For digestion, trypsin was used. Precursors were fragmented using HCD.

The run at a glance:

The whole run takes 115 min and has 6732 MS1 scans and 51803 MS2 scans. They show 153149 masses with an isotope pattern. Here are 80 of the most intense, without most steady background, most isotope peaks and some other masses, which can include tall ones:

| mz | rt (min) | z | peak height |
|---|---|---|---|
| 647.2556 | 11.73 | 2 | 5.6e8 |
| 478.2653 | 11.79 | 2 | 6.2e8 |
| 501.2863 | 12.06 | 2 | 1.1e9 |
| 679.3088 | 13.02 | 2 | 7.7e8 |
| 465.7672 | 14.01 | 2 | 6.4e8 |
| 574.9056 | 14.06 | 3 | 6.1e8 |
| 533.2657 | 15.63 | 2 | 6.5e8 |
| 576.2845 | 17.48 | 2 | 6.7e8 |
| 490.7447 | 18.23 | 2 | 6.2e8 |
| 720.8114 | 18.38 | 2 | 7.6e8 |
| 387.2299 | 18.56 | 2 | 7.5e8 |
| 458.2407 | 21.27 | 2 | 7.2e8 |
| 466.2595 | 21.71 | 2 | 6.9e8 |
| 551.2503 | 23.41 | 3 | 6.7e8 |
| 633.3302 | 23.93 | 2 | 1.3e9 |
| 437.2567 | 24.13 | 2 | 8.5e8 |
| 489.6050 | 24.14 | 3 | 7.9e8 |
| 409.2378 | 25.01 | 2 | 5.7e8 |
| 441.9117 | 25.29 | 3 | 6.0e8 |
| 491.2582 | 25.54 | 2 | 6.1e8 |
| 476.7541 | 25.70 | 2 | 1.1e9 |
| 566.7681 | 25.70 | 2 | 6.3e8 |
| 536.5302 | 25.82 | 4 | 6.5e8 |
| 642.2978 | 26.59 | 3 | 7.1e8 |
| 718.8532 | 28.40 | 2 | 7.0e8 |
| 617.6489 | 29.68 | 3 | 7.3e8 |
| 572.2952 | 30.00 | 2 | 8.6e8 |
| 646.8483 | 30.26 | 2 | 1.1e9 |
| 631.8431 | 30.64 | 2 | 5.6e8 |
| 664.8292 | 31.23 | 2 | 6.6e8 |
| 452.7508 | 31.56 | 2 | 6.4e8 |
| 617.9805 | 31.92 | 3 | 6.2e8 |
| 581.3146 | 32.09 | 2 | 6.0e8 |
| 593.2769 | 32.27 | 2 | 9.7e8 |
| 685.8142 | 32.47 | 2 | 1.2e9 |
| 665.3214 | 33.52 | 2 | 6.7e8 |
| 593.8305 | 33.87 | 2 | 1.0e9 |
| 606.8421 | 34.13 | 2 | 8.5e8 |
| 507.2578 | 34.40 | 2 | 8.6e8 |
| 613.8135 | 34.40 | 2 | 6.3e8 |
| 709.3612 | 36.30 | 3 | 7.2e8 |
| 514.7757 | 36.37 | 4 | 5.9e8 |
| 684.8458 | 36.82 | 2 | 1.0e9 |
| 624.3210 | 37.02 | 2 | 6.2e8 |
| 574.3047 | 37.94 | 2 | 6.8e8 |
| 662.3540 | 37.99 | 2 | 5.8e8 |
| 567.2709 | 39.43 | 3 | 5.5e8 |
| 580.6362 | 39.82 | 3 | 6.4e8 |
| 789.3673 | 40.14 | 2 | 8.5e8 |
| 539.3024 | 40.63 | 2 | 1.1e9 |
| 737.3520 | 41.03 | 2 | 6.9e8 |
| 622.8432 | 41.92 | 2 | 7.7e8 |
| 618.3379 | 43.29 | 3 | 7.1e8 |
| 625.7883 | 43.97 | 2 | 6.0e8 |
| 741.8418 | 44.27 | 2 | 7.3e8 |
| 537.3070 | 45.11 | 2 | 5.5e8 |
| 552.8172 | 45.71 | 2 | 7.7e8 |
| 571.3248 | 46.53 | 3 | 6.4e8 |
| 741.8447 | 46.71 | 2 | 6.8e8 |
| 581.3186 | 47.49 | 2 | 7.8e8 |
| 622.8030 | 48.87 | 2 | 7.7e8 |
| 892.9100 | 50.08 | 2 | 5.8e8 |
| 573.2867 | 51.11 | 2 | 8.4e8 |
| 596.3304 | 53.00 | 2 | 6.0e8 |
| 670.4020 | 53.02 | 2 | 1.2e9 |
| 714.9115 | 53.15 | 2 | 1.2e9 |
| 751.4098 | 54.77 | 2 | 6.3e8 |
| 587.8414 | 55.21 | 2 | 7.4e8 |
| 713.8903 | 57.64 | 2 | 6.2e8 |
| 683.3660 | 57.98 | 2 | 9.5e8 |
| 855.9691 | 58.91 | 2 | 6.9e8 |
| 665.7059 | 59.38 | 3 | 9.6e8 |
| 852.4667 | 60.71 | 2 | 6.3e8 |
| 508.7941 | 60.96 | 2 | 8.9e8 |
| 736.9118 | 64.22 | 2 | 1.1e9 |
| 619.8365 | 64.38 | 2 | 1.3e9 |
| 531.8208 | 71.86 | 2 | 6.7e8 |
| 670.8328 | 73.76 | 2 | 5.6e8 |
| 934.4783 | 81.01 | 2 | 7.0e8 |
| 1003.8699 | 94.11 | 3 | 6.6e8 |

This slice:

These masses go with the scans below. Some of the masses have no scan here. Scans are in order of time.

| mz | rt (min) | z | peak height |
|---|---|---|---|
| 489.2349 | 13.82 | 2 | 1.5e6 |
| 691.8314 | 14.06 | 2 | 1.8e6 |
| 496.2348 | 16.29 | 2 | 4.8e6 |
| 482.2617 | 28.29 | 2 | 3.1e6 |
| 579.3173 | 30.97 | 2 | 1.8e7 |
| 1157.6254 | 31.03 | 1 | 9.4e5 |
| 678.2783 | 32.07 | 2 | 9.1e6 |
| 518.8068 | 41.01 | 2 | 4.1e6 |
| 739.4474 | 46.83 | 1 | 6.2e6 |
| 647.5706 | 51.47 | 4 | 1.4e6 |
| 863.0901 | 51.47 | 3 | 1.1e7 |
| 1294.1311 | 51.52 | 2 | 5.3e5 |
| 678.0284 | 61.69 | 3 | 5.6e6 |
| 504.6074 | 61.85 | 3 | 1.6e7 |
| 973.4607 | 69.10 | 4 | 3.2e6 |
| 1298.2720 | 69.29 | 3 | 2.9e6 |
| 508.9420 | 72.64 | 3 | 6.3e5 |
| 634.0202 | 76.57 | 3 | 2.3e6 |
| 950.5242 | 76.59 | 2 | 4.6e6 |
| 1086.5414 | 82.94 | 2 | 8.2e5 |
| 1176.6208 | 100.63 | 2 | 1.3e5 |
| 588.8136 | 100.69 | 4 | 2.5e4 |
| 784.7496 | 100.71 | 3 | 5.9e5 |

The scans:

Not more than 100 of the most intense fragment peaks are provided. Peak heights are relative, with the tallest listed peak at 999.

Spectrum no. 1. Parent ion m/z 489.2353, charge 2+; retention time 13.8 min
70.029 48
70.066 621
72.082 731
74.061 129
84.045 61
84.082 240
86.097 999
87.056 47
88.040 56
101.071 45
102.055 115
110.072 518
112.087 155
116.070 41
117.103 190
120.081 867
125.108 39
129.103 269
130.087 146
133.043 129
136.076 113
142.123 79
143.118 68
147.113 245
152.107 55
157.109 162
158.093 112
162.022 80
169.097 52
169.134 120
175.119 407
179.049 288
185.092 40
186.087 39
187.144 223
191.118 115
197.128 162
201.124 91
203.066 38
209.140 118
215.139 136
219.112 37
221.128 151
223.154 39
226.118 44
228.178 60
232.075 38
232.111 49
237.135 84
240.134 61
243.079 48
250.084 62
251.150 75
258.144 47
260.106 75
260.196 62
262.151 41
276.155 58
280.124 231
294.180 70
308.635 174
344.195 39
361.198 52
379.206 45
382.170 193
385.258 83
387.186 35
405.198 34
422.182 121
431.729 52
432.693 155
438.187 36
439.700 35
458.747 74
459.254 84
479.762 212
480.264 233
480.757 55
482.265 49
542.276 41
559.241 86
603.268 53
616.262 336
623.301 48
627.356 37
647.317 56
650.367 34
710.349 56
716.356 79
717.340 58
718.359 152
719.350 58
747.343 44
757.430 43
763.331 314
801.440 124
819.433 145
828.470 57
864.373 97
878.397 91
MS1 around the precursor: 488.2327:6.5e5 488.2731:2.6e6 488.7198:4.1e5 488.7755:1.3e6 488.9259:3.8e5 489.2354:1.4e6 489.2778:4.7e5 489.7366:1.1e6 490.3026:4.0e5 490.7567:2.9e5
Peptide call: LTFGHC[+57.0215]SR - 99%
Fragment matches: y1 (175.119); y2 (262.151); y3 (422.182); y4 (559.241); y4²⁺ (280.124); y5 (616.262); y5²⁺ (308.635); y6 (763.331); y6²⁺ (382.170); y7 (864.373); y7²⁺ (432.693); b2 (215.139); y1-H2O (157.109); y1-NH3 (158.093); b2-H2O (197.128); b3-H2O (344.195); a2 (187.144); immonium T (74.061); immonium L/I (86.097); immonium H (110.072); immonium R-NH3 (112.087); immonium F (120.081); immonium C(cam) (133.043)

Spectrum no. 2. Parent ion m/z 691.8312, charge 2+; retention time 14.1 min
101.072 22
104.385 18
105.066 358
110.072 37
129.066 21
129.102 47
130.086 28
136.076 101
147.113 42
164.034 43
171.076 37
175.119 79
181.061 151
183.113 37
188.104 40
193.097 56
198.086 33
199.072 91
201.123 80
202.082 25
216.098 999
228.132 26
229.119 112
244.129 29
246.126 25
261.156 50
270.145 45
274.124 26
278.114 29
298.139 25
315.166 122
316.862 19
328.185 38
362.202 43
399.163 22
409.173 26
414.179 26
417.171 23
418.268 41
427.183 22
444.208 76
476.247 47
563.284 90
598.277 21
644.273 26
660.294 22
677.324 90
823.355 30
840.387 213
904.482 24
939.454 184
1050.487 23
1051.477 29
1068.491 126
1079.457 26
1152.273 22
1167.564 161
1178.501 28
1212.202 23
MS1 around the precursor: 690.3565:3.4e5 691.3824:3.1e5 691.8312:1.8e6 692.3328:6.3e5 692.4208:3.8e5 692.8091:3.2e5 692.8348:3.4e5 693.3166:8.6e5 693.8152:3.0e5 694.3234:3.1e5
Peptide call: SQVEVYNSNTNK - 99%
Fragment matches: y1 (147.113); y2 (261.156); y3 (362.202); y4 (476.247); y5 (563.284); y6 (677.324); y7 (840.387); y8 (939.454); y9 (1068.491); y10 (1167.564); b2 (216.098); b3 (315.166); b4 (444.208); y1-H2O (129.102); y1-NH3 (130.086); y2-NH3 (244.129); y6-NH3 (660.294); y7-NH3 (823.355); y9-H2O (1050.487); y9-NH3 (1051.477); b2-H2O (198.086); b2-NH3 (199.072); b3-NH3 (298.139); b4-NH3 (427.183); a2 (188.104); internal-VE-CO (201.123); internal-NS (202.082); internal-VE (229.119); internal-YN (278.114); internal-VEV (328.185); internal-NSNT (417.171); immonium Q (101.072); immonium Y (136.076)

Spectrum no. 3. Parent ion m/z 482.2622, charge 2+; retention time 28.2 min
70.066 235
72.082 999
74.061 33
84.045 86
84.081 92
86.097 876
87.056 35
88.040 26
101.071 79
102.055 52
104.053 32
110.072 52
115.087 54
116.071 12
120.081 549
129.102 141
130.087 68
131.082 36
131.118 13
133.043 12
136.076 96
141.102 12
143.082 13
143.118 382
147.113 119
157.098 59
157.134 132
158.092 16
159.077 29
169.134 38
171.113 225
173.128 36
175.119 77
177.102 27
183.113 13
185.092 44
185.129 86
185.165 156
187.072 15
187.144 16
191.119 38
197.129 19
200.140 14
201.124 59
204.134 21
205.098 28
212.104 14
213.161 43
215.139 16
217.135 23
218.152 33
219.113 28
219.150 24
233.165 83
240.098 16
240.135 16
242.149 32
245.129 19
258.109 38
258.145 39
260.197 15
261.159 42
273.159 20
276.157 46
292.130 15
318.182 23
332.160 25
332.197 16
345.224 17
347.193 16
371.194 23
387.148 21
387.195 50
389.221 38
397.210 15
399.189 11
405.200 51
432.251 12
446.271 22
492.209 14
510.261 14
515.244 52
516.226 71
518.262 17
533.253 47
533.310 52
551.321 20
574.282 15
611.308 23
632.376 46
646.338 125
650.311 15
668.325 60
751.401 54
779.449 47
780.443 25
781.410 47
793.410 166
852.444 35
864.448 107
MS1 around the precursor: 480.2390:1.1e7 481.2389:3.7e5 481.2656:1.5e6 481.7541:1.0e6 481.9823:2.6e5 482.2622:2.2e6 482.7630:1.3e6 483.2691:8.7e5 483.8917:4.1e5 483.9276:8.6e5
Peptide call: VAFLQEEK - 99%
Fragment matches: y1 (147.113); y2 (276.157); y3 (405.200); y4 (533.253); y5 (646.338); y6 (793.410); y6²⁺ (397.210); y7 (864.448); b2 (171.113); b3 (318.182); y1-H2O (129.102); y1-NH3 (130.087); y2-H2O (258.145); y4-H2O (515.244); y4-NH3 (516.226); a2 (143.118); internal-AF-CO (191.119); internal-AF (219.113); internal-FL-CO (233.165); internal-QE-H2O (240.098); internal-LQ (242.149); internal-QE (258.109); internal-FL (261.159); internal-AFL (332.197); internal-LQE (371.194); internal-FLQ (389.221); internal-FLQE (518.262); immonium V (72.082); immonium E-H2O (84.045); immonium K-NH3 (84.081); immonium L/I (86.097); immonium Q (101.071); immonium E (102.055); immonium F (120.081)

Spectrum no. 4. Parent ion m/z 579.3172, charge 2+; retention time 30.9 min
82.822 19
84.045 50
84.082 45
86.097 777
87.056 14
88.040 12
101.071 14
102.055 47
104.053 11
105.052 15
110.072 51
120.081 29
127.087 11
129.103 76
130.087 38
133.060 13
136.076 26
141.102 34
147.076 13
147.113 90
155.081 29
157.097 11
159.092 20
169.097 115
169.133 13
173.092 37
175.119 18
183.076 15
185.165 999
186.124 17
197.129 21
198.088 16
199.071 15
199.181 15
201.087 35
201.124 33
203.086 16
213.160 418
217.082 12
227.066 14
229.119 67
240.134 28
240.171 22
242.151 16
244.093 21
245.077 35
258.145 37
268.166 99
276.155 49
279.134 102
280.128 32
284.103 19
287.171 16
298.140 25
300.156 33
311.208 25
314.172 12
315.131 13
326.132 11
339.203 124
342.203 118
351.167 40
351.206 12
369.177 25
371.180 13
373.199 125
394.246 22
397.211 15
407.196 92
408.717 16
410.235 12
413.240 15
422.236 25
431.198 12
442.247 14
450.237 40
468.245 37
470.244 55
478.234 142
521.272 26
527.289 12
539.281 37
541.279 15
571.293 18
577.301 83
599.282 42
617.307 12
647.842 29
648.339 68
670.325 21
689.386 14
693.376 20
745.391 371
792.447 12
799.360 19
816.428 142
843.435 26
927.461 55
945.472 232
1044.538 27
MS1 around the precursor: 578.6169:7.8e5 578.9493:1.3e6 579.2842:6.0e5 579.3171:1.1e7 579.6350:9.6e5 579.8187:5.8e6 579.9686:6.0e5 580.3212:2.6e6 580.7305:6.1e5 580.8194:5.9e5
Peptide call: LVEAPAVAMEK - 99%
Fragment matches: y1 (147.113); y2 (276.155); y3 (407.196); y4 (478.234); y5 (577.301); y6 (648.339); y7 (745.391); y7²⁺ (373.199); y8 (816.428); y8²⁺ (408.717); y9 (945.472); y10 (1044.538); b2 (213.160); b3 (342.203); b4 (413.240); y1-H2O (129.103); y1-NH3 (130.087); y2-H2O (258.145); y9-H2O (927.461); a2 (185.165); internal-AP-CO (141.102); internal-AP (169.097); internal-EA-CO (173.092); internal-EA-H2O (183.076); internal-EA (201.087); internal-VE-CO (201.124); internal-AM (203.086); internal-VE (229.119); internal-APA (240.134); internal-AVA (242.151); internal-PAV (268.166); internal-EAP-H2O (280.128); internal-EAP (298.140); internal-VEA (300.156); internal-APAV (339.203); internal-EAPA (369.177); internal-VEAP (397.211); internal-VAME (431.198); internal-PAVAM (470.244); internal-PAVAME (599.282); immonium E-H2O (84.045); immonium K-NH3 (84.082); immonium L/I (86.097); immonium E (102.055); immonium M (104.053)

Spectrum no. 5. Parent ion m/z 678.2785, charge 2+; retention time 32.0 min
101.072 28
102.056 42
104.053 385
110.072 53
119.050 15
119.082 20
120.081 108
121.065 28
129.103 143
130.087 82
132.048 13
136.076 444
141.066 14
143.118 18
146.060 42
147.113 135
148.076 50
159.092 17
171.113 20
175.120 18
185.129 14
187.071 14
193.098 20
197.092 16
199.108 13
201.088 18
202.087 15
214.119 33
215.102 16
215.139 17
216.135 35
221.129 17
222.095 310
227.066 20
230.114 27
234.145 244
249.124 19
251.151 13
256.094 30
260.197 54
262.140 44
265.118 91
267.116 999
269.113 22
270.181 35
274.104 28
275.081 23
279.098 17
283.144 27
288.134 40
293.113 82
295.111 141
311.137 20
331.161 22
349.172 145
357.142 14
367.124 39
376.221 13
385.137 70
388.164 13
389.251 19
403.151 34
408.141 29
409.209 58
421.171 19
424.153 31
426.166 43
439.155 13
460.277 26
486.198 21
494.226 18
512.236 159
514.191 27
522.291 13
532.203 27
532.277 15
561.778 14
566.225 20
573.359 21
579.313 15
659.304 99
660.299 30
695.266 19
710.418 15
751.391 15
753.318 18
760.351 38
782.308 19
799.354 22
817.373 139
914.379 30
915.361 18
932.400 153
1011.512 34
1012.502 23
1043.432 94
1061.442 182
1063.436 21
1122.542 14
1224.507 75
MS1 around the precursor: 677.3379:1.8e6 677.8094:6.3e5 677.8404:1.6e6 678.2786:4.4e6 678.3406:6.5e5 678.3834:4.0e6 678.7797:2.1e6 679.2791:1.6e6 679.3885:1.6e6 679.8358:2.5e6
Peptide call: MYEDGTFYDSK - 99%
Fragment matches: y1 (147.113); y2 (234.145); y3 (349.172); y4 (512.236); y5 (659.304); y6 (760.351); y7 (817.373); y8 (932.400); y9 (1061.442); y10 (1224.507); b2 (295.111); b3 (424.153); y1-H2O (129.103); y1-NH3 (130.087); y2-H2O (216.135); y3-H2O (331.161); y4-H2O (494.226); y9-H2O (1043.432); a2 (267.116); internal-TF-CO (221.129); internal-TF (249.124); internal-DGT-H2O (256.094); internal-YE-CO (265.118); internal-DGT (274.104); internal-YD (279.098); internal-FY-CO (283.144); internal-YE (293.113); internal-FY (311.137); internal-YED (408.141); internal-DGTF (421.171); internal-FYD (426.166); immonium E (102.056); immonium M (104.053); immonium F (120.081); immonium Y (136.076)

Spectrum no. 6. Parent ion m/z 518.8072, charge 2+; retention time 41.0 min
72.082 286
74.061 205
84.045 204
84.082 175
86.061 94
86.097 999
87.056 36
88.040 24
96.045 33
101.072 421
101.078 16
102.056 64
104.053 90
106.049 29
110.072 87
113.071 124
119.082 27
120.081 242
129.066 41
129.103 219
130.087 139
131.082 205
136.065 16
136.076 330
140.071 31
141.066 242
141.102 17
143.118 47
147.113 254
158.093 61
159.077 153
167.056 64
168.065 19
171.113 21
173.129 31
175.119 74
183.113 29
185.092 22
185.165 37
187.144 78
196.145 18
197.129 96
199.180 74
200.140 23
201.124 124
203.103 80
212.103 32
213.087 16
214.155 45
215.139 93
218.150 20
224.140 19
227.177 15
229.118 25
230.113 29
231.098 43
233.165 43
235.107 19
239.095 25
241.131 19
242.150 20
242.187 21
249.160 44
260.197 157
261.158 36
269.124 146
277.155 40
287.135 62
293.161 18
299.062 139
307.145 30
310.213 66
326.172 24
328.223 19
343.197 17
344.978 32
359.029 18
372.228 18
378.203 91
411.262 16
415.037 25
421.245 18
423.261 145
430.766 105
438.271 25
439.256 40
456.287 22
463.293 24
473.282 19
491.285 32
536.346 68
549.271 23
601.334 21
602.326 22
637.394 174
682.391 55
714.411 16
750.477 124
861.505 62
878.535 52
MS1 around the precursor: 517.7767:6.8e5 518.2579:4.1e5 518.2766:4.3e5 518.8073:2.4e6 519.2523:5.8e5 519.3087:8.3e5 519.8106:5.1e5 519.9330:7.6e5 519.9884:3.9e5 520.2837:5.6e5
Peptide call: GTQITLYLK - 99%
Fragment matches: y1 (147.113); y2 (260.197); y3 (423.261); y4 (536.346); y5 (637.394); y6 (750.477); y7 (878.535); b2 (159.077); b3 (287.135); y1-H2O (129.103); y1-NH3 (130.087); y2-H2O (242.187); y7-NH3 (861.505); y7-H2O²⁺ (430.766); b2-H2O (141.066); b3-H2O (269.124); a2 (131.082); internal-IT-CO (187.144); internal-IT-H2O (197.129); internal-TQ-H2O (212.103); internal-QI-CO (214.155); internal-IT (215.139); internal-TQ (230.113); internal-QI (242.150); internal-LY-CO (249.160); internal-LY (277.155); internal-ITL-H2O (310.213); internal-ITL (328.223); internal-TQI (343.197); internal-TLY (378.203); internal-ITLY (491.285); immonium T (74.061); immonium Q-NH3 (84.045); immonium K-NH3 (84.082); immonium L/I (86.097); immonium Q (101.072); immonium Y (136.076)

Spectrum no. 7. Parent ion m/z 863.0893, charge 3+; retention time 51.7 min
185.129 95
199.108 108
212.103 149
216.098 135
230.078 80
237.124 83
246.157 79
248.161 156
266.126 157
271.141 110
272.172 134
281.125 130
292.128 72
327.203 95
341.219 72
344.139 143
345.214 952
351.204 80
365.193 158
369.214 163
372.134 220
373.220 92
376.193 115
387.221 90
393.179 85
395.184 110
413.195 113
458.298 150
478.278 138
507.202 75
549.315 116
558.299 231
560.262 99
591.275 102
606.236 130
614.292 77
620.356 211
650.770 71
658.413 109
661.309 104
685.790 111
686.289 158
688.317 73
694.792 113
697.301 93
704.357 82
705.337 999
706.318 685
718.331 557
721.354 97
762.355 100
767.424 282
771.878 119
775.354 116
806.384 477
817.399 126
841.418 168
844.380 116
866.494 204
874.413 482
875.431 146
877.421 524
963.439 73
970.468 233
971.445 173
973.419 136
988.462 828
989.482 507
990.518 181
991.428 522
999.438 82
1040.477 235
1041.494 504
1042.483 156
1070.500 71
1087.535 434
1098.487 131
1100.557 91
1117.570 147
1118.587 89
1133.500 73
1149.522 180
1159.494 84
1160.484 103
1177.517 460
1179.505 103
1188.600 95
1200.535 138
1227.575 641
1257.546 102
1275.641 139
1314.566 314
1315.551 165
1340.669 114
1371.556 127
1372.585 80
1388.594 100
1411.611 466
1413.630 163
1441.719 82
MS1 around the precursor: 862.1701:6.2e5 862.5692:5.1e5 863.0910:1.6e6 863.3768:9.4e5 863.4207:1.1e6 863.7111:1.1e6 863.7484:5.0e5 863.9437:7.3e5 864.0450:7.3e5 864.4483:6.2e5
Peptide call: LNHLAAFVNDGC[+57.0215]SAQDSESLLPTK - 99%
Fragment matches: y2 (248.161); y3 (345.214); y4 (458.298); y6 (658.413); y10 (1117.570); y11 (1188.600); y12 (1275.641); b3 (365.193); b4 (478.278); b5 (549.315); b6 (620.356); b7 (767.424); b8 (866.494); y3-H2O (327.203); y10-NH3 (1100.557)

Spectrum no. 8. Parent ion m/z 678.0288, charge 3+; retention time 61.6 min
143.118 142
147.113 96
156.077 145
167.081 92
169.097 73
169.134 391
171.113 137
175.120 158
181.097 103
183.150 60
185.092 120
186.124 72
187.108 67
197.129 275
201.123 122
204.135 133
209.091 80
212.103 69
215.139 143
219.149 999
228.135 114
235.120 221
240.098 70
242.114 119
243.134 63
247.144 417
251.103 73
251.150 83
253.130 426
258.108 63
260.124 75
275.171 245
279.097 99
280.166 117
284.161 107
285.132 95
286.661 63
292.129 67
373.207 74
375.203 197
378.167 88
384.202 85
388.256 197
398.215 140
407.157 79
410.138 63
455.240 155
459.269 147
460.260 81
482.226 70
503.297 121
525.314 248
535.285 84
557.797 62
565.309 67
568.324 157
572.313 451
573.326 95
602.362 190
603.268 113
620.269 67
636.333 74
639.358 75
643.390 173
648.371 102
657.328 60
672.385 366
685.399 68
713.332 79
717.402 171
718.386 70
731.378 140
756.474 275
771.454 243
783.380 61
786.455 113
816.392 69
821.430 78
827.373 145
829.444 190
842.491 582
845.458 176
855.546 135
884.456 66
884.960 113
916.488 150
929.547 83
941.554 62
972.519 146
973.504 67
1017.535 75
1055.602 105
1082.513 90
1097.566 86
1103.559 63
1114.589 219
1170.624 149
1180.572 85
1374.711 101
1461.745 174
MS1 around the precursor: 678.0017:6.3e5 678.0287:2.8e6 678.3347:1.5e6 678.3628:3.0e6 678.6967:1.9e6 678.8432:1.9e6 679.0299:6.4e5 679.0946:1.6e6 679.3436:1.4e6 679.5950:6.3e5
Peptide call: FVQPVSGFDNVAVFHIAGK - 99%
Fragment matches: y1 (147.113); y2 (204.135); y3 (275.171); y4 (388.256); y5 (525.314); y6 (672.385); y7 (771.454); y8 (842.491); y9 (941.554); y10 (1055.602); y11 (1170.624); y13 (1374.711); y14 (1461.745); y14²⁺ (731.378); y16²⁺ (829.444); b2 (247.144); b3 (375.203); y2-H2O (186.124); y2-NH3 (187.108); y17-H2O²⁺ (884.456); y17-NH3²⁺ (884.960); a2 (219.149); internal-PVS (284.161); internal-SGF (292.129); internal-VFH (384.202); internal-SGFD (407.157); internal-AVFH (455.240)

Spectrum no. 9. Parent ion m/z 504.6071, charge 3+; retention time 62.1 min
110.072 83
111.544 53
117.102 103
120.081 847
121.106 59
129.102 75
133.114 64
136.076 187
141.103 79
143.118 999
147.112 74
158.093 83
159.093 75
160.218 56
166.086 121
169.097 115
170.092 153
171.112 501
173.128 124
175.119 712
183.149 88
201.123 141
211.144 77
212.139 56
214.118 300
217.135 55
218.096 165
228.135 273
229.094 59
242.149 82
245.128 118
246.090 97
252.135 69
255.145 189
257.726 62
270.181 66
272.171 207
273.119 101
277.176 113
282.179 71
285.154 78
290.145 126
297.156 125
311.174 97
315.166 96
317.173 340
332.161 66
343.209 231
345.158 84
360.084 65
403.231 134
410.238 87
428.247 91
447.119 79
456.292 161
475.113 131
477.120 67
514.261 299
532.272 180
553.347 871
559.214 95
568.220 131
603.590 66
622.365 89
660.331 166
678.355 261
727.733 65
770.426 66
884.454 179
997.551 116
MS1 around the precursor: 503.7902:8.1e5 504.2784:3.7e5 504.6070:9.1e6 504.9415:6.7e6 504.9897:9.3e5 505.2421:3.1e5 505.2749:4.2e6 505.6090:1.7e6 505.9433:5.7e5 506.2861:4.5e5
Peptide call: no peptide assigned

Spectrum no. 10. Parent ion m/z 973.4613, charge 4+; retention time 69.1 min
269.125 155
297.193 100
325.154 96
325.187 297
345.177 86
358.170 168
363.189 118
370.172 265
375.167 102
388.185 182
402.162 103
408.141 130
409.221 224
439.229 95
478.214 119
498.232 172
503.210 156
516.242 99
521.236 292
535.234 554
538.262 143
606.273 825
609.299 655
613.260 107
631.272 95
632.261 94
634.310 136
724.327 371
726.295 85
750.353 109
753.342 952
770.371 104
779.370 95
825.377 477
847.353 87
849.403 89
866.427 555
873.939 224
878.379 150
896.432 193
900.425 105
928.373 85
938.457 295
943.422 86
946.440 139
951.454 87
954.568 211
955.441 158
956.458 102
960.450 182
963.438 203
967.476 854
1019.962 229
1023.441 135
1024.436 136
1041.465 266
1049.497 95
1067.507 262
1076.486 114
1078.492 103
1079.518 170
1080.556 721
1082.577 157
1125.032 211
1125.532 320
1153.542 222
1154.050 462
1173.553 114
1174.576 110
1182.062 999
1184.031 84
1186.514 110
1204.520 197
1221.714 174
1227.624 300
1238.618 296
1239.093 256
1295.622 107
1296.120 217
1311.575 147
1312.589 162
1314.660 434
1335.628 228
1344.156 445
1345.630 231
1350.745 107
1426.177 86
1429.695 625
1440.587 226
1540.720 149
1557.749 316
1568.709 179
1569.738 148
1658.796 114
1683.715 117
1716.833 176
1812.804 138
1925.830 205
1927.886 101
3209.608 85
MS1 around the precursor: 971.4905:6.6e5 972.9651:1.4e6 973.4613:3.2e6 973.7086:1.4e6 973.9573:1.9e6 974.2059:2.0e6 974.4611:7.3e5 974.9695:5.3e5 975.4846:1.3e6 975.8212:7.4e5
Peptide call: TQQYIDEYYPNIGGPLLNQDKEEDELTDAESFR - 90%
Fragment matches: y3 (409.221); y4 (538.262); y5 (609.299); y6 (724.327); y7 (825.377); y8 (938.457); y9 (1067.507); y11 (1311.575); y12 (1440.587); y13 (1568.709); y14 (1683.715); y16 (1925.830); y16²⁺ (963.438); y17²⁺ (1019.962); y18²⁺ (1076.486); y19²⁺ (1125.032); y19³⁺ (750.353); y20²⁺ (1153.542); y21²⁺ (1182.062); y22²⁺ (1238.618); y23²⁺ (1295.622); y24²⁺ (1344.156); y24³⁺ (896.432); b3 (358.170); b4 (521.236); b5 (634.310); b7 (878.379); b8 (1041.465); b9 (1204.520); y9-H2O (1049.497); y21-NH3²⁺ (1173.553); y24-NH3²⁺ (1335.628); b8-H2O (1023.441); b8-NH3 (1024.436); b9-H2O (1186.514); internal-PNI (325.187); internal-YPN (375.167); internal-DEY (408.141); internal-PNIGG (439.229); y19²⁺ isotope (1125.532); y20²⁺ isotope (1154.050); y23²⁺ isotope (1296.120); y11 isotope (1312.589)

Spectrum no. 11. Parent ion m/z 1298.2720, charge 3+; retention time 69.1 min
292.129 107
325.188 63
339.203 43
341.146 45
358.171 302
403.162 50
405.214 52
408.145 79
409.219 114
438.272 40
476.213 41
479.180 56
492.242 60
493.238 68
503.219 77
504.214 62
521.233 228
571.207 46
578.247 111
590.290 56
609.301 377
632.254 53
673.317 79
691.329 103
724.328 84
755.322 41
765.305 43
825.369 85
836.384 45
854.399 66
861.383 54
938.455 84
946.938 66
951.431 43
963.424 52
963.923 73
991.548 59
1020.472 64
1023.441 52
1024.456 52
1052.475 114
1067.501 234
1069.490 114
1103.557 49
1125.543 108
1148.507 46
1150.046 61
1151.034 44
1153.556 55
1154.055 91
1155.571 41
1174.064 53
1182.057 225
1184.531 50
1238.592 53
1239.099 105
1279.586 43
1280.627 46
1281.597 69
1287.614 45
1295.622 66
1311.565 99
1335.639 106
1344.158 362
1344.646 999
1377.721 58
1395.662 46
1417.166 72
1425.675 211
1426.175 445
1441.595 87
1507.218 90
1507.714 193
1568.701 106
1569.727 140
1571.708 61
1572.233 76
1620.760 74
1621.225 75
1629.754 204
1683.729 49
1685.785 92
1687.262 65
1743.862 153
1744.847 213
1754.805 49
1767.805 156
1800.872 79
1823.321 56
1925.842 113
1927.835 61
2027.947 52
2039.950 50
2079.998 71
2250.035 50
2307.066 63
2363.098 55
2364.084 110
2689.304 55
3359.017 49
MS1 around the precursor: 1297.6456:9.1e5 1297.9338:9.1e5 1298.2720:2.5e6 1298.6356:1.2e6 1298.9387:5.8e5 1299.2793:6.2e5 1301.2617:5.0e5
Peptide call: TQQYIDEYYPNIGGPLLNQDKEEDELTDAESFR isolated at M+2 - 75%; TQQYIDEYYPN[+0.9840]IGGPLLNQDKEEDELTDAESFR isolated at M+1 - 20%
A deamidated peptide is hard to tell from a heavier isotope of the unmodified one.
Fragment matches for the leading candidate: y3 (409.219); y5 (609.301); y6 (724.328); y7 (825.369); y8 (938.455); y9 (1067.501); y11 (1311.565); y13 (1568.701); y14 (1683.729); y16 (1925.842); y16²⁺ (963.424); y20²⁺ (1153.556); y21 (2363.098); y21²⁺ (1182.057); y22²⁺ (1238.592); y23²⁺ (1295.622); y24²⁺ (1344.158); y25²⁺ (1425.675); y26²⁺ (1507.218); y27²⁺ (1571.708); y29²⁺ (1685.785); b3 (358.171); b4 (521.233); b18 (2079.998); y24-NH3²⁺ (1335.639); y25-NH3²⁺ (1417.166); y28-NH3²⁺ (1620.760); b3-NH3 (341.146); b4-H2O (503.219); b4-NH3 (504.214); b8-H2O (1023.441); b22-H2O²⁺ (1281.597); a4 (493.238); internal-PNI (325.188); internal-QYI (405.214); internal-PLLN (438.272); internal-DEYY (571.207); y16²⁺ isotope (963.923); y20²⁺ isotope (1154.055); y22²⁺ isotope (1239.099); y25²⁺ isotope (1426.175); y26²⁺ isotope (1507.714); y21 isotope (2364.084)

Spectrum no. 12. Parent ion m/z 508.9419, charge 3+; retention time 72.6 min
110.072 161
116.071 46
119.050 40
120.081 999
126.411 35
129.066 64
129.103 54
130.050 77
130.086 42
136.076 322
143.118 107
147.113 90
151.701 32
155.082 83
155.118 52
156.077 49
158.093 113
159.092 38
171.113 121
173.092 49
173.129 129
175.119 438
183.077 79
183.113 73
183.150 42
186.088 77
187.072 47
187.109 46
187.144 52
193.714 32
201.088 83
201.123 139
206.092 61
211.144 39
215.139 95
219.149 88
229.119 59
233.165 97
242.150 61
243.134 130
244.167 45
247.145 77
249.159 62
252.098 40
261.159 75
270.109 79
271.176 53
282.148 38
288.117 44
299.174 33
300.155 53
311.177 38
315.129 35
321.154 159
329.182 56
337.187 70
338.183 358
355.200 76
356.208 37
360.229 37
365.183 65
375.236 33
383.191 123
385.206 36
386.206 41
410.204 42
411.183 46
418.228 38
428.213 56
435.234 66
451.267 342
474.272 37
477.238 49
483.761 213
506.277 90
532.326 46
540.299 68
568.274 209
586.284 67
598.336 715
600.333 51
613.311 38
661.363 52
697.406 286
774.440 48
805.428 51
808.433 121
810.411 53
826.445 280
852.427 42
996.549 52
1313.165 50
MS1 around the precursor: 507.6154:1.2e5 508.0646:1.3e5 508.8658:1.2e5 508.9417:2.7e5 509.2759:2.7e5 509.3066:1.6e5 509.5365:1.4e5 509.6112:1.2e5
Peptide call: EASIQGLEVFLYR - 99%
Fragment matches: y1 (175.119); y2 (338.183); y3 (451.267); y4 (598.336); y5 (697.406); y6 (826.445); y8 (996.549); b2 (201.088); b3 (288.117); b6 (586.284); y1-NH3 (158.093); y2-NH3 (321.154); y6-H2O (808.433); b2-H2O (183.077); b3-H2O (270.109); b4-H2O (383.191); b6-H2O (568.274); a2 (173.092); internal-GL-CO (143.118); internal-GL (171.113); internal-SI-CO (173.129); internal-SI-H2O (183.113); internal-QG (186.088); internal-SI (201.123); internal-LE-CO (215.139); internal-VF-CO (219.149); internal-EV (229.119); internal-FL-CO (233.165); internal-IQ (242.150); internal-LE (243.134); internal-VF (247.145); internal-FL (261.159); internal-IQG (299.174); internal-GLE (300.155); internal-SIQ (329.182); internal-VFL (360.229); internal-SIQG (386.206); internal-QGLE (428.213); immonium F (120.081); immonium Y (136.076)

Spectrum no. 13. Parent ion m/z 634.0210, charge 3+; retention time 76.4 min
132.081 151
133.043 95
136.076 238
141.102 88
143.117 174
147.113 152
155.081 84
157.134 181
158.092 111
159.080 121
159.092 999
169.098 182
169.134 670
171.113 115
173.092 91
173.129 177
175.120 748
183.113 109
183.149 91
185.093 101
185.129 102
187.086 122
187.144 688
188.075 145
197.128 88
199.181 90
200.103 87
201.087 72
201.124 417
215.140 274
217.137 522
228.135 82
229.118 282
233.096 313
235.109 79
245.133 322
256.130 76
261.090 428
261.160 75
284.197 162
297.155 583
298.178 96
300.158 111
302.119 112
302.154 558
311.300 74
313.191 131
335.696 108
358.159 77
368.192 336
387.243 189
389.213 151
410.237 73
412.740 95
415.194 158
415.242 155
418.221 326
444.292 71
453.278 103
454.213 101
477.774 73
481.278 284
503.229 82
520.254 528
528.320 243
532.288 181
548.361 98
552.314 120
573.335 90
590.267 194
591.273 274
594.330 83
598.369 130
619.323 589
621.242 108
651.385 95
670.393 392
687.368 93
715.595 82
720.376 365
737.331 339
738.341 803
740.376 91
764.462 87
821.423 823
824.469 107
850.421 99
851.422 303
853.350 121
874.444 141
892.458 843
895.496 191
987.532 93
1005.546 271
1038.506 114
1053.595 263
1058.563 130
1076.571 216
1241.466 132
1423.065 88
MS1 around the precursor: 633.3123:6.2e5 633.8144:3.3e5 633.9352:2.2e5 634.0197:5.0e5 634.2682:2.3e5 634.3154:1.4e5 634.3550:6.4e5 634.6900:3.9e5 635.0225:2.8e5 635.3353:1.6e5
Peptide call: LMGILPAQALATTVMVDR - 99%
Fragment matches: y1 (175.120); y3 (389.213); y4 (520.254); y5 (619.323); y6 (720.376); y7 (821.423); y8 (892.458); y9 (1005.546); y10 (1076.571); b2 (245.133); b3 (302.154); b4 (415.242); b5 (528.320); b8 (824.469); b9 (895.496); y1-NH3 (158.092); y4-NH3 (503.229); y8-H2O (874.444); y9-H2O (987.532); y10-H2O (1058.563); a2 (217.137); a4 (387.243); internal-GIL (284.197); internal-PAQ (297.155); internal-QAL (313.191); internal-PAQA (368.192); internal-PAQAL (481.278); internal-PAQALA (552.314)

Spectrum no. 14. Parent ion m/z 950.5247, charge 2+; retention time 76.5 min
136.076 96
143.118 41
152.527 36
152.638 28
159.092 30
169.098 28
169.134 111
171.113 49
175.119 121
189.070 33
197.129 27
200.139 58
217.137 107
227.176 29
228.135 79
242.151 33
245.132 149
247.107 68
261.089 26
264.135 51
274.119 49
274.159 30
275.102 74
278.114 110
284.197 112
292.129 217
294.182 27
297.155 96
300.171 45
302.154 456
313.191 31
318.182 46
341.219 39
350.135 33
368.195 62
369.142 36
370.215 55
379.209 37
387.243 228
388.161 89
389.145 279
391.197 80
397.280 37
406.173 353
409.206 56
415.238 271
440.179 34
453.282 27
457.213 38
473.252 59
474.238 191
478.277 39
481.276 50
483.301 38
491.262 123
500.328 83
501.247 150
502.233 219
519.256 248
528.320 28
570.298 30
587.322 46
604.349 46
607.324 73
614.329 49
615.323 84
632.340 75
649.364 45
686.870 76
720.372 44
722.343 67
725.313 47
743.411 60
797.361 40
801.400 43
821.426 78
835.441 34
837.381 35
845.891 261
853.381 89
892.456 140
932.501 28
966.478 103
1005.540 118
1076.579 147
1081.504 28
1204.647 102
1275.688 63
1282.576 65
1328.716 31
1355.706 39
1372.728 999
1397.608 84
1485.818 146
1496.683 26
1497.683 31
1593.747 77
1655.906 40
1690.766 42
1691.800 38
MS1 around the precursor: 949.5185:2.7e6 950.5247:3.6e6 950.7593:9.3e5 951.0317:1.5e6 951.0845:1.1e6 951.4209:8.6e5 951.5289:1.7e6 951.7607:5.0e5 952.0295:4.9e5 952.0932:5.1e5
The same neutral mass as scan 13, in a different charge state and at about the same time. The peaks in common include scan 13's b4, b5, y1, y6, y7, y8, y9 and y10.
Peptide call: LMGILPAQALATTVMVDR - 99%
Fragment matches: y1 (175.119); y6 (720.372); y7 (821.426); y8 (892.456); y9 (1005.540); y10 (1076.579); y11 (1204.647); y12 (1275.688); y13 (1372.728); y13²⁺ (686.870); y14 (1485.818); y14²⁺ (743.411); y16 (1655.906); b2 (245.132); b3 (302.154); b4 (415.238); b5 (528.320); y13-NH3 (1355.706); a2 (217.137); a3 (274.159); a4 (387.243); a5 (500.328); internal-GIL (284.197); internal-PAQ (297.155); internal-PAQA (368.195); internal-PAQAL (481.276)

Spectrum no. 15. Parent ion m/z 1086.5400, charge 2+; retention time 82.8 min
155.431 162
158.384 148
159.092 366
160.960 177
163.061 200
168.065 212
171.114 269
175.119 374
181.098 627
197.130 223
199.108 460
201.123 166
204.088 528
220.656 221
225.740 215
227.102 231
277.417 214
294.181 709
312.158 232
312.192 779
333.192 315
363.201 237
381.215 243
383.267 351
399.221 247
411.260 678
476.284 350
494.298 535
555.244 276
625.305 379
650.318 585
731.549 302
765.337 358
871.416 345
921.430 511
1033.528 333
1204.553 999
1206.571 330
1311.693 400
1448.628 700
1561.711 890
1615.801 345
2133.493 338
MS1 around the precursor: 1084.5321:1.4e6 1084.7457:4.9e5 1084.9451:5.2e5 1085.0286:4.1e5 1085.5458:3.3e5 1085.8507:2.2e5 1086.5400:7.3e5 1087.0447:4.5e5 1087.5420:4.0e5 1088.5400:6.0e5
Peptide call: SLPTLVLDEPADGVDWMWK - 99%
Fragment matches: y2 (333.192); y4 (650.318); y5 (765.337); y7 (921.430); y10 (1204.553); y12 (1448.628); y13 (1561.711); b2 (201.123); b4 (399.221); b4-H2O (381.215); b5-H2O (494.298); internal-LPT-H2O (294.181); internal-LPT (312.192); internal-PTLV (411.260); internal-PADGVD (555.244); immonium W (159.092)

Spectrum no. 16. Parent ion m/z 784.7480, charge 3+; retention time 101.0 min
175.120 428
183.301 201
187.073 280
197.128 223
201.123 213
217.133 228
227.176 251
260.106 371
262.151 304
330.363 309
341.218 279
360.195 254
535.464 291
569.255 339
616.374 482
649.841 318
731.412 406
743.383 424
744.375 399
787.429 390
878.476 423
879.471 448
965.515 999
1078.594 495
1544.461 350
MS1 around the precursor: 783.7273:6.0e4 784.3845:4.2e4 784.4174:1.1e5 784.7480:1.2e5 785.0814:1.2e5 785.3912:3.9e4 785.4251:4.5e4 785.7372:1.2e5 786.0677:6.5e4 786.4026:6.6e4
Peptide call: GESVDVDLPFTLLSFDQLLSR isolated at M+1 - 90%
Fragment matches: y1 (175.120); y2 (262.151); y5 (616.374); y6 (731.412); y7 (878.476); y8 (965.515); y9 (1078.594); b2 (187.073); b6-H2O (569.255); internal-LS (201.123); internal-LL (227.176)

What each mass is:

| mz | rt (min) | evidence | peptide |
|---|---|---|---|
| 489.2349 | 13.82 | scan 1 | LTFGHC[+57.0215]SR |
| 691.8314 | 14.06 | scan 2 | SQVEVYNSNTNK |
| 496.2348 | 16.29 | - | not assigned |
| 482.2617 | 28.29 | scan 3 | VAFLQEEK |
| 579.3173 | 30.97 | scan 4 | LVEAPAVAMEK |
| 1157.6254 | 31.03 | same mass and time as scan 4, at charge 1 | LVEAPAVAMEK |
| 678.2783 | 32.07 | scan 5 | MYEDGTFYDSK |
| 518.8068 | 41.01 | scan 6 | GTQITLYLK |
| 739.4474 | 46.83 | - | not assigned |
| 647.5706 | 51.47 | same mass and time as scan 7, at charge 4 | LNHLAAFVNDGC[+57.0215]SAQDSESLLPTK |
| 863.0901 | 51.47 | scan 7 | LNHLAAFVNDGC[+57.0215]SAQDSESLLPTK |
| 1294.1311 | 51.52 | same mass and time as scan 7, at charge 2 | LNHLAAFVNDGC[+57.0215]SAQDSESLLPTK |
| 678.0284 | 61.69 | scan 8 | FVQPVSGFDNVAVFHIAGK |
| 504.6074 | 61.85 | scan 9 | not assigned |
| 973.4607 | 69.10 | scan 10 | TQQYIDEYYPNIGGPLLNQDKEEDELTDAESFR |
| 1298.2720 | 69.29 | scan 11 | TQQYIDEYYPNIGGPLLNQDKEEDELTDAESFR isolated at M+2 (uncertain) |
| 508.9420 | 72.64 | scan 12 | EASIQGLEVFLYR |
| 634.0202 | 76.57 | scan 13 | LMGILPAQALATTVMVDR |
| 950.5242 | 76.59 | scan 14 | LMGILPAQALATTVMVDR |
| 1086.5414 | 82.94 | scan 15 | SLPTLVLDEPADGVDWMWK |
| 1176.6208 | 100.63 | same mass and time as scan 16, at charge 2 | GESVDVDLPFTLLSFDQLLSR isolated at M+1 |
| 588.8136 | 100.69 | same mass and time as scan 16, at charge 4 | GESVDVDLPFTLLSFDQLLSR isolated at M+1 |
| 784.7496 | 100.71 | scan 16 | GESVDVDLPFTLLSFDQLLSR isolated at M+1 |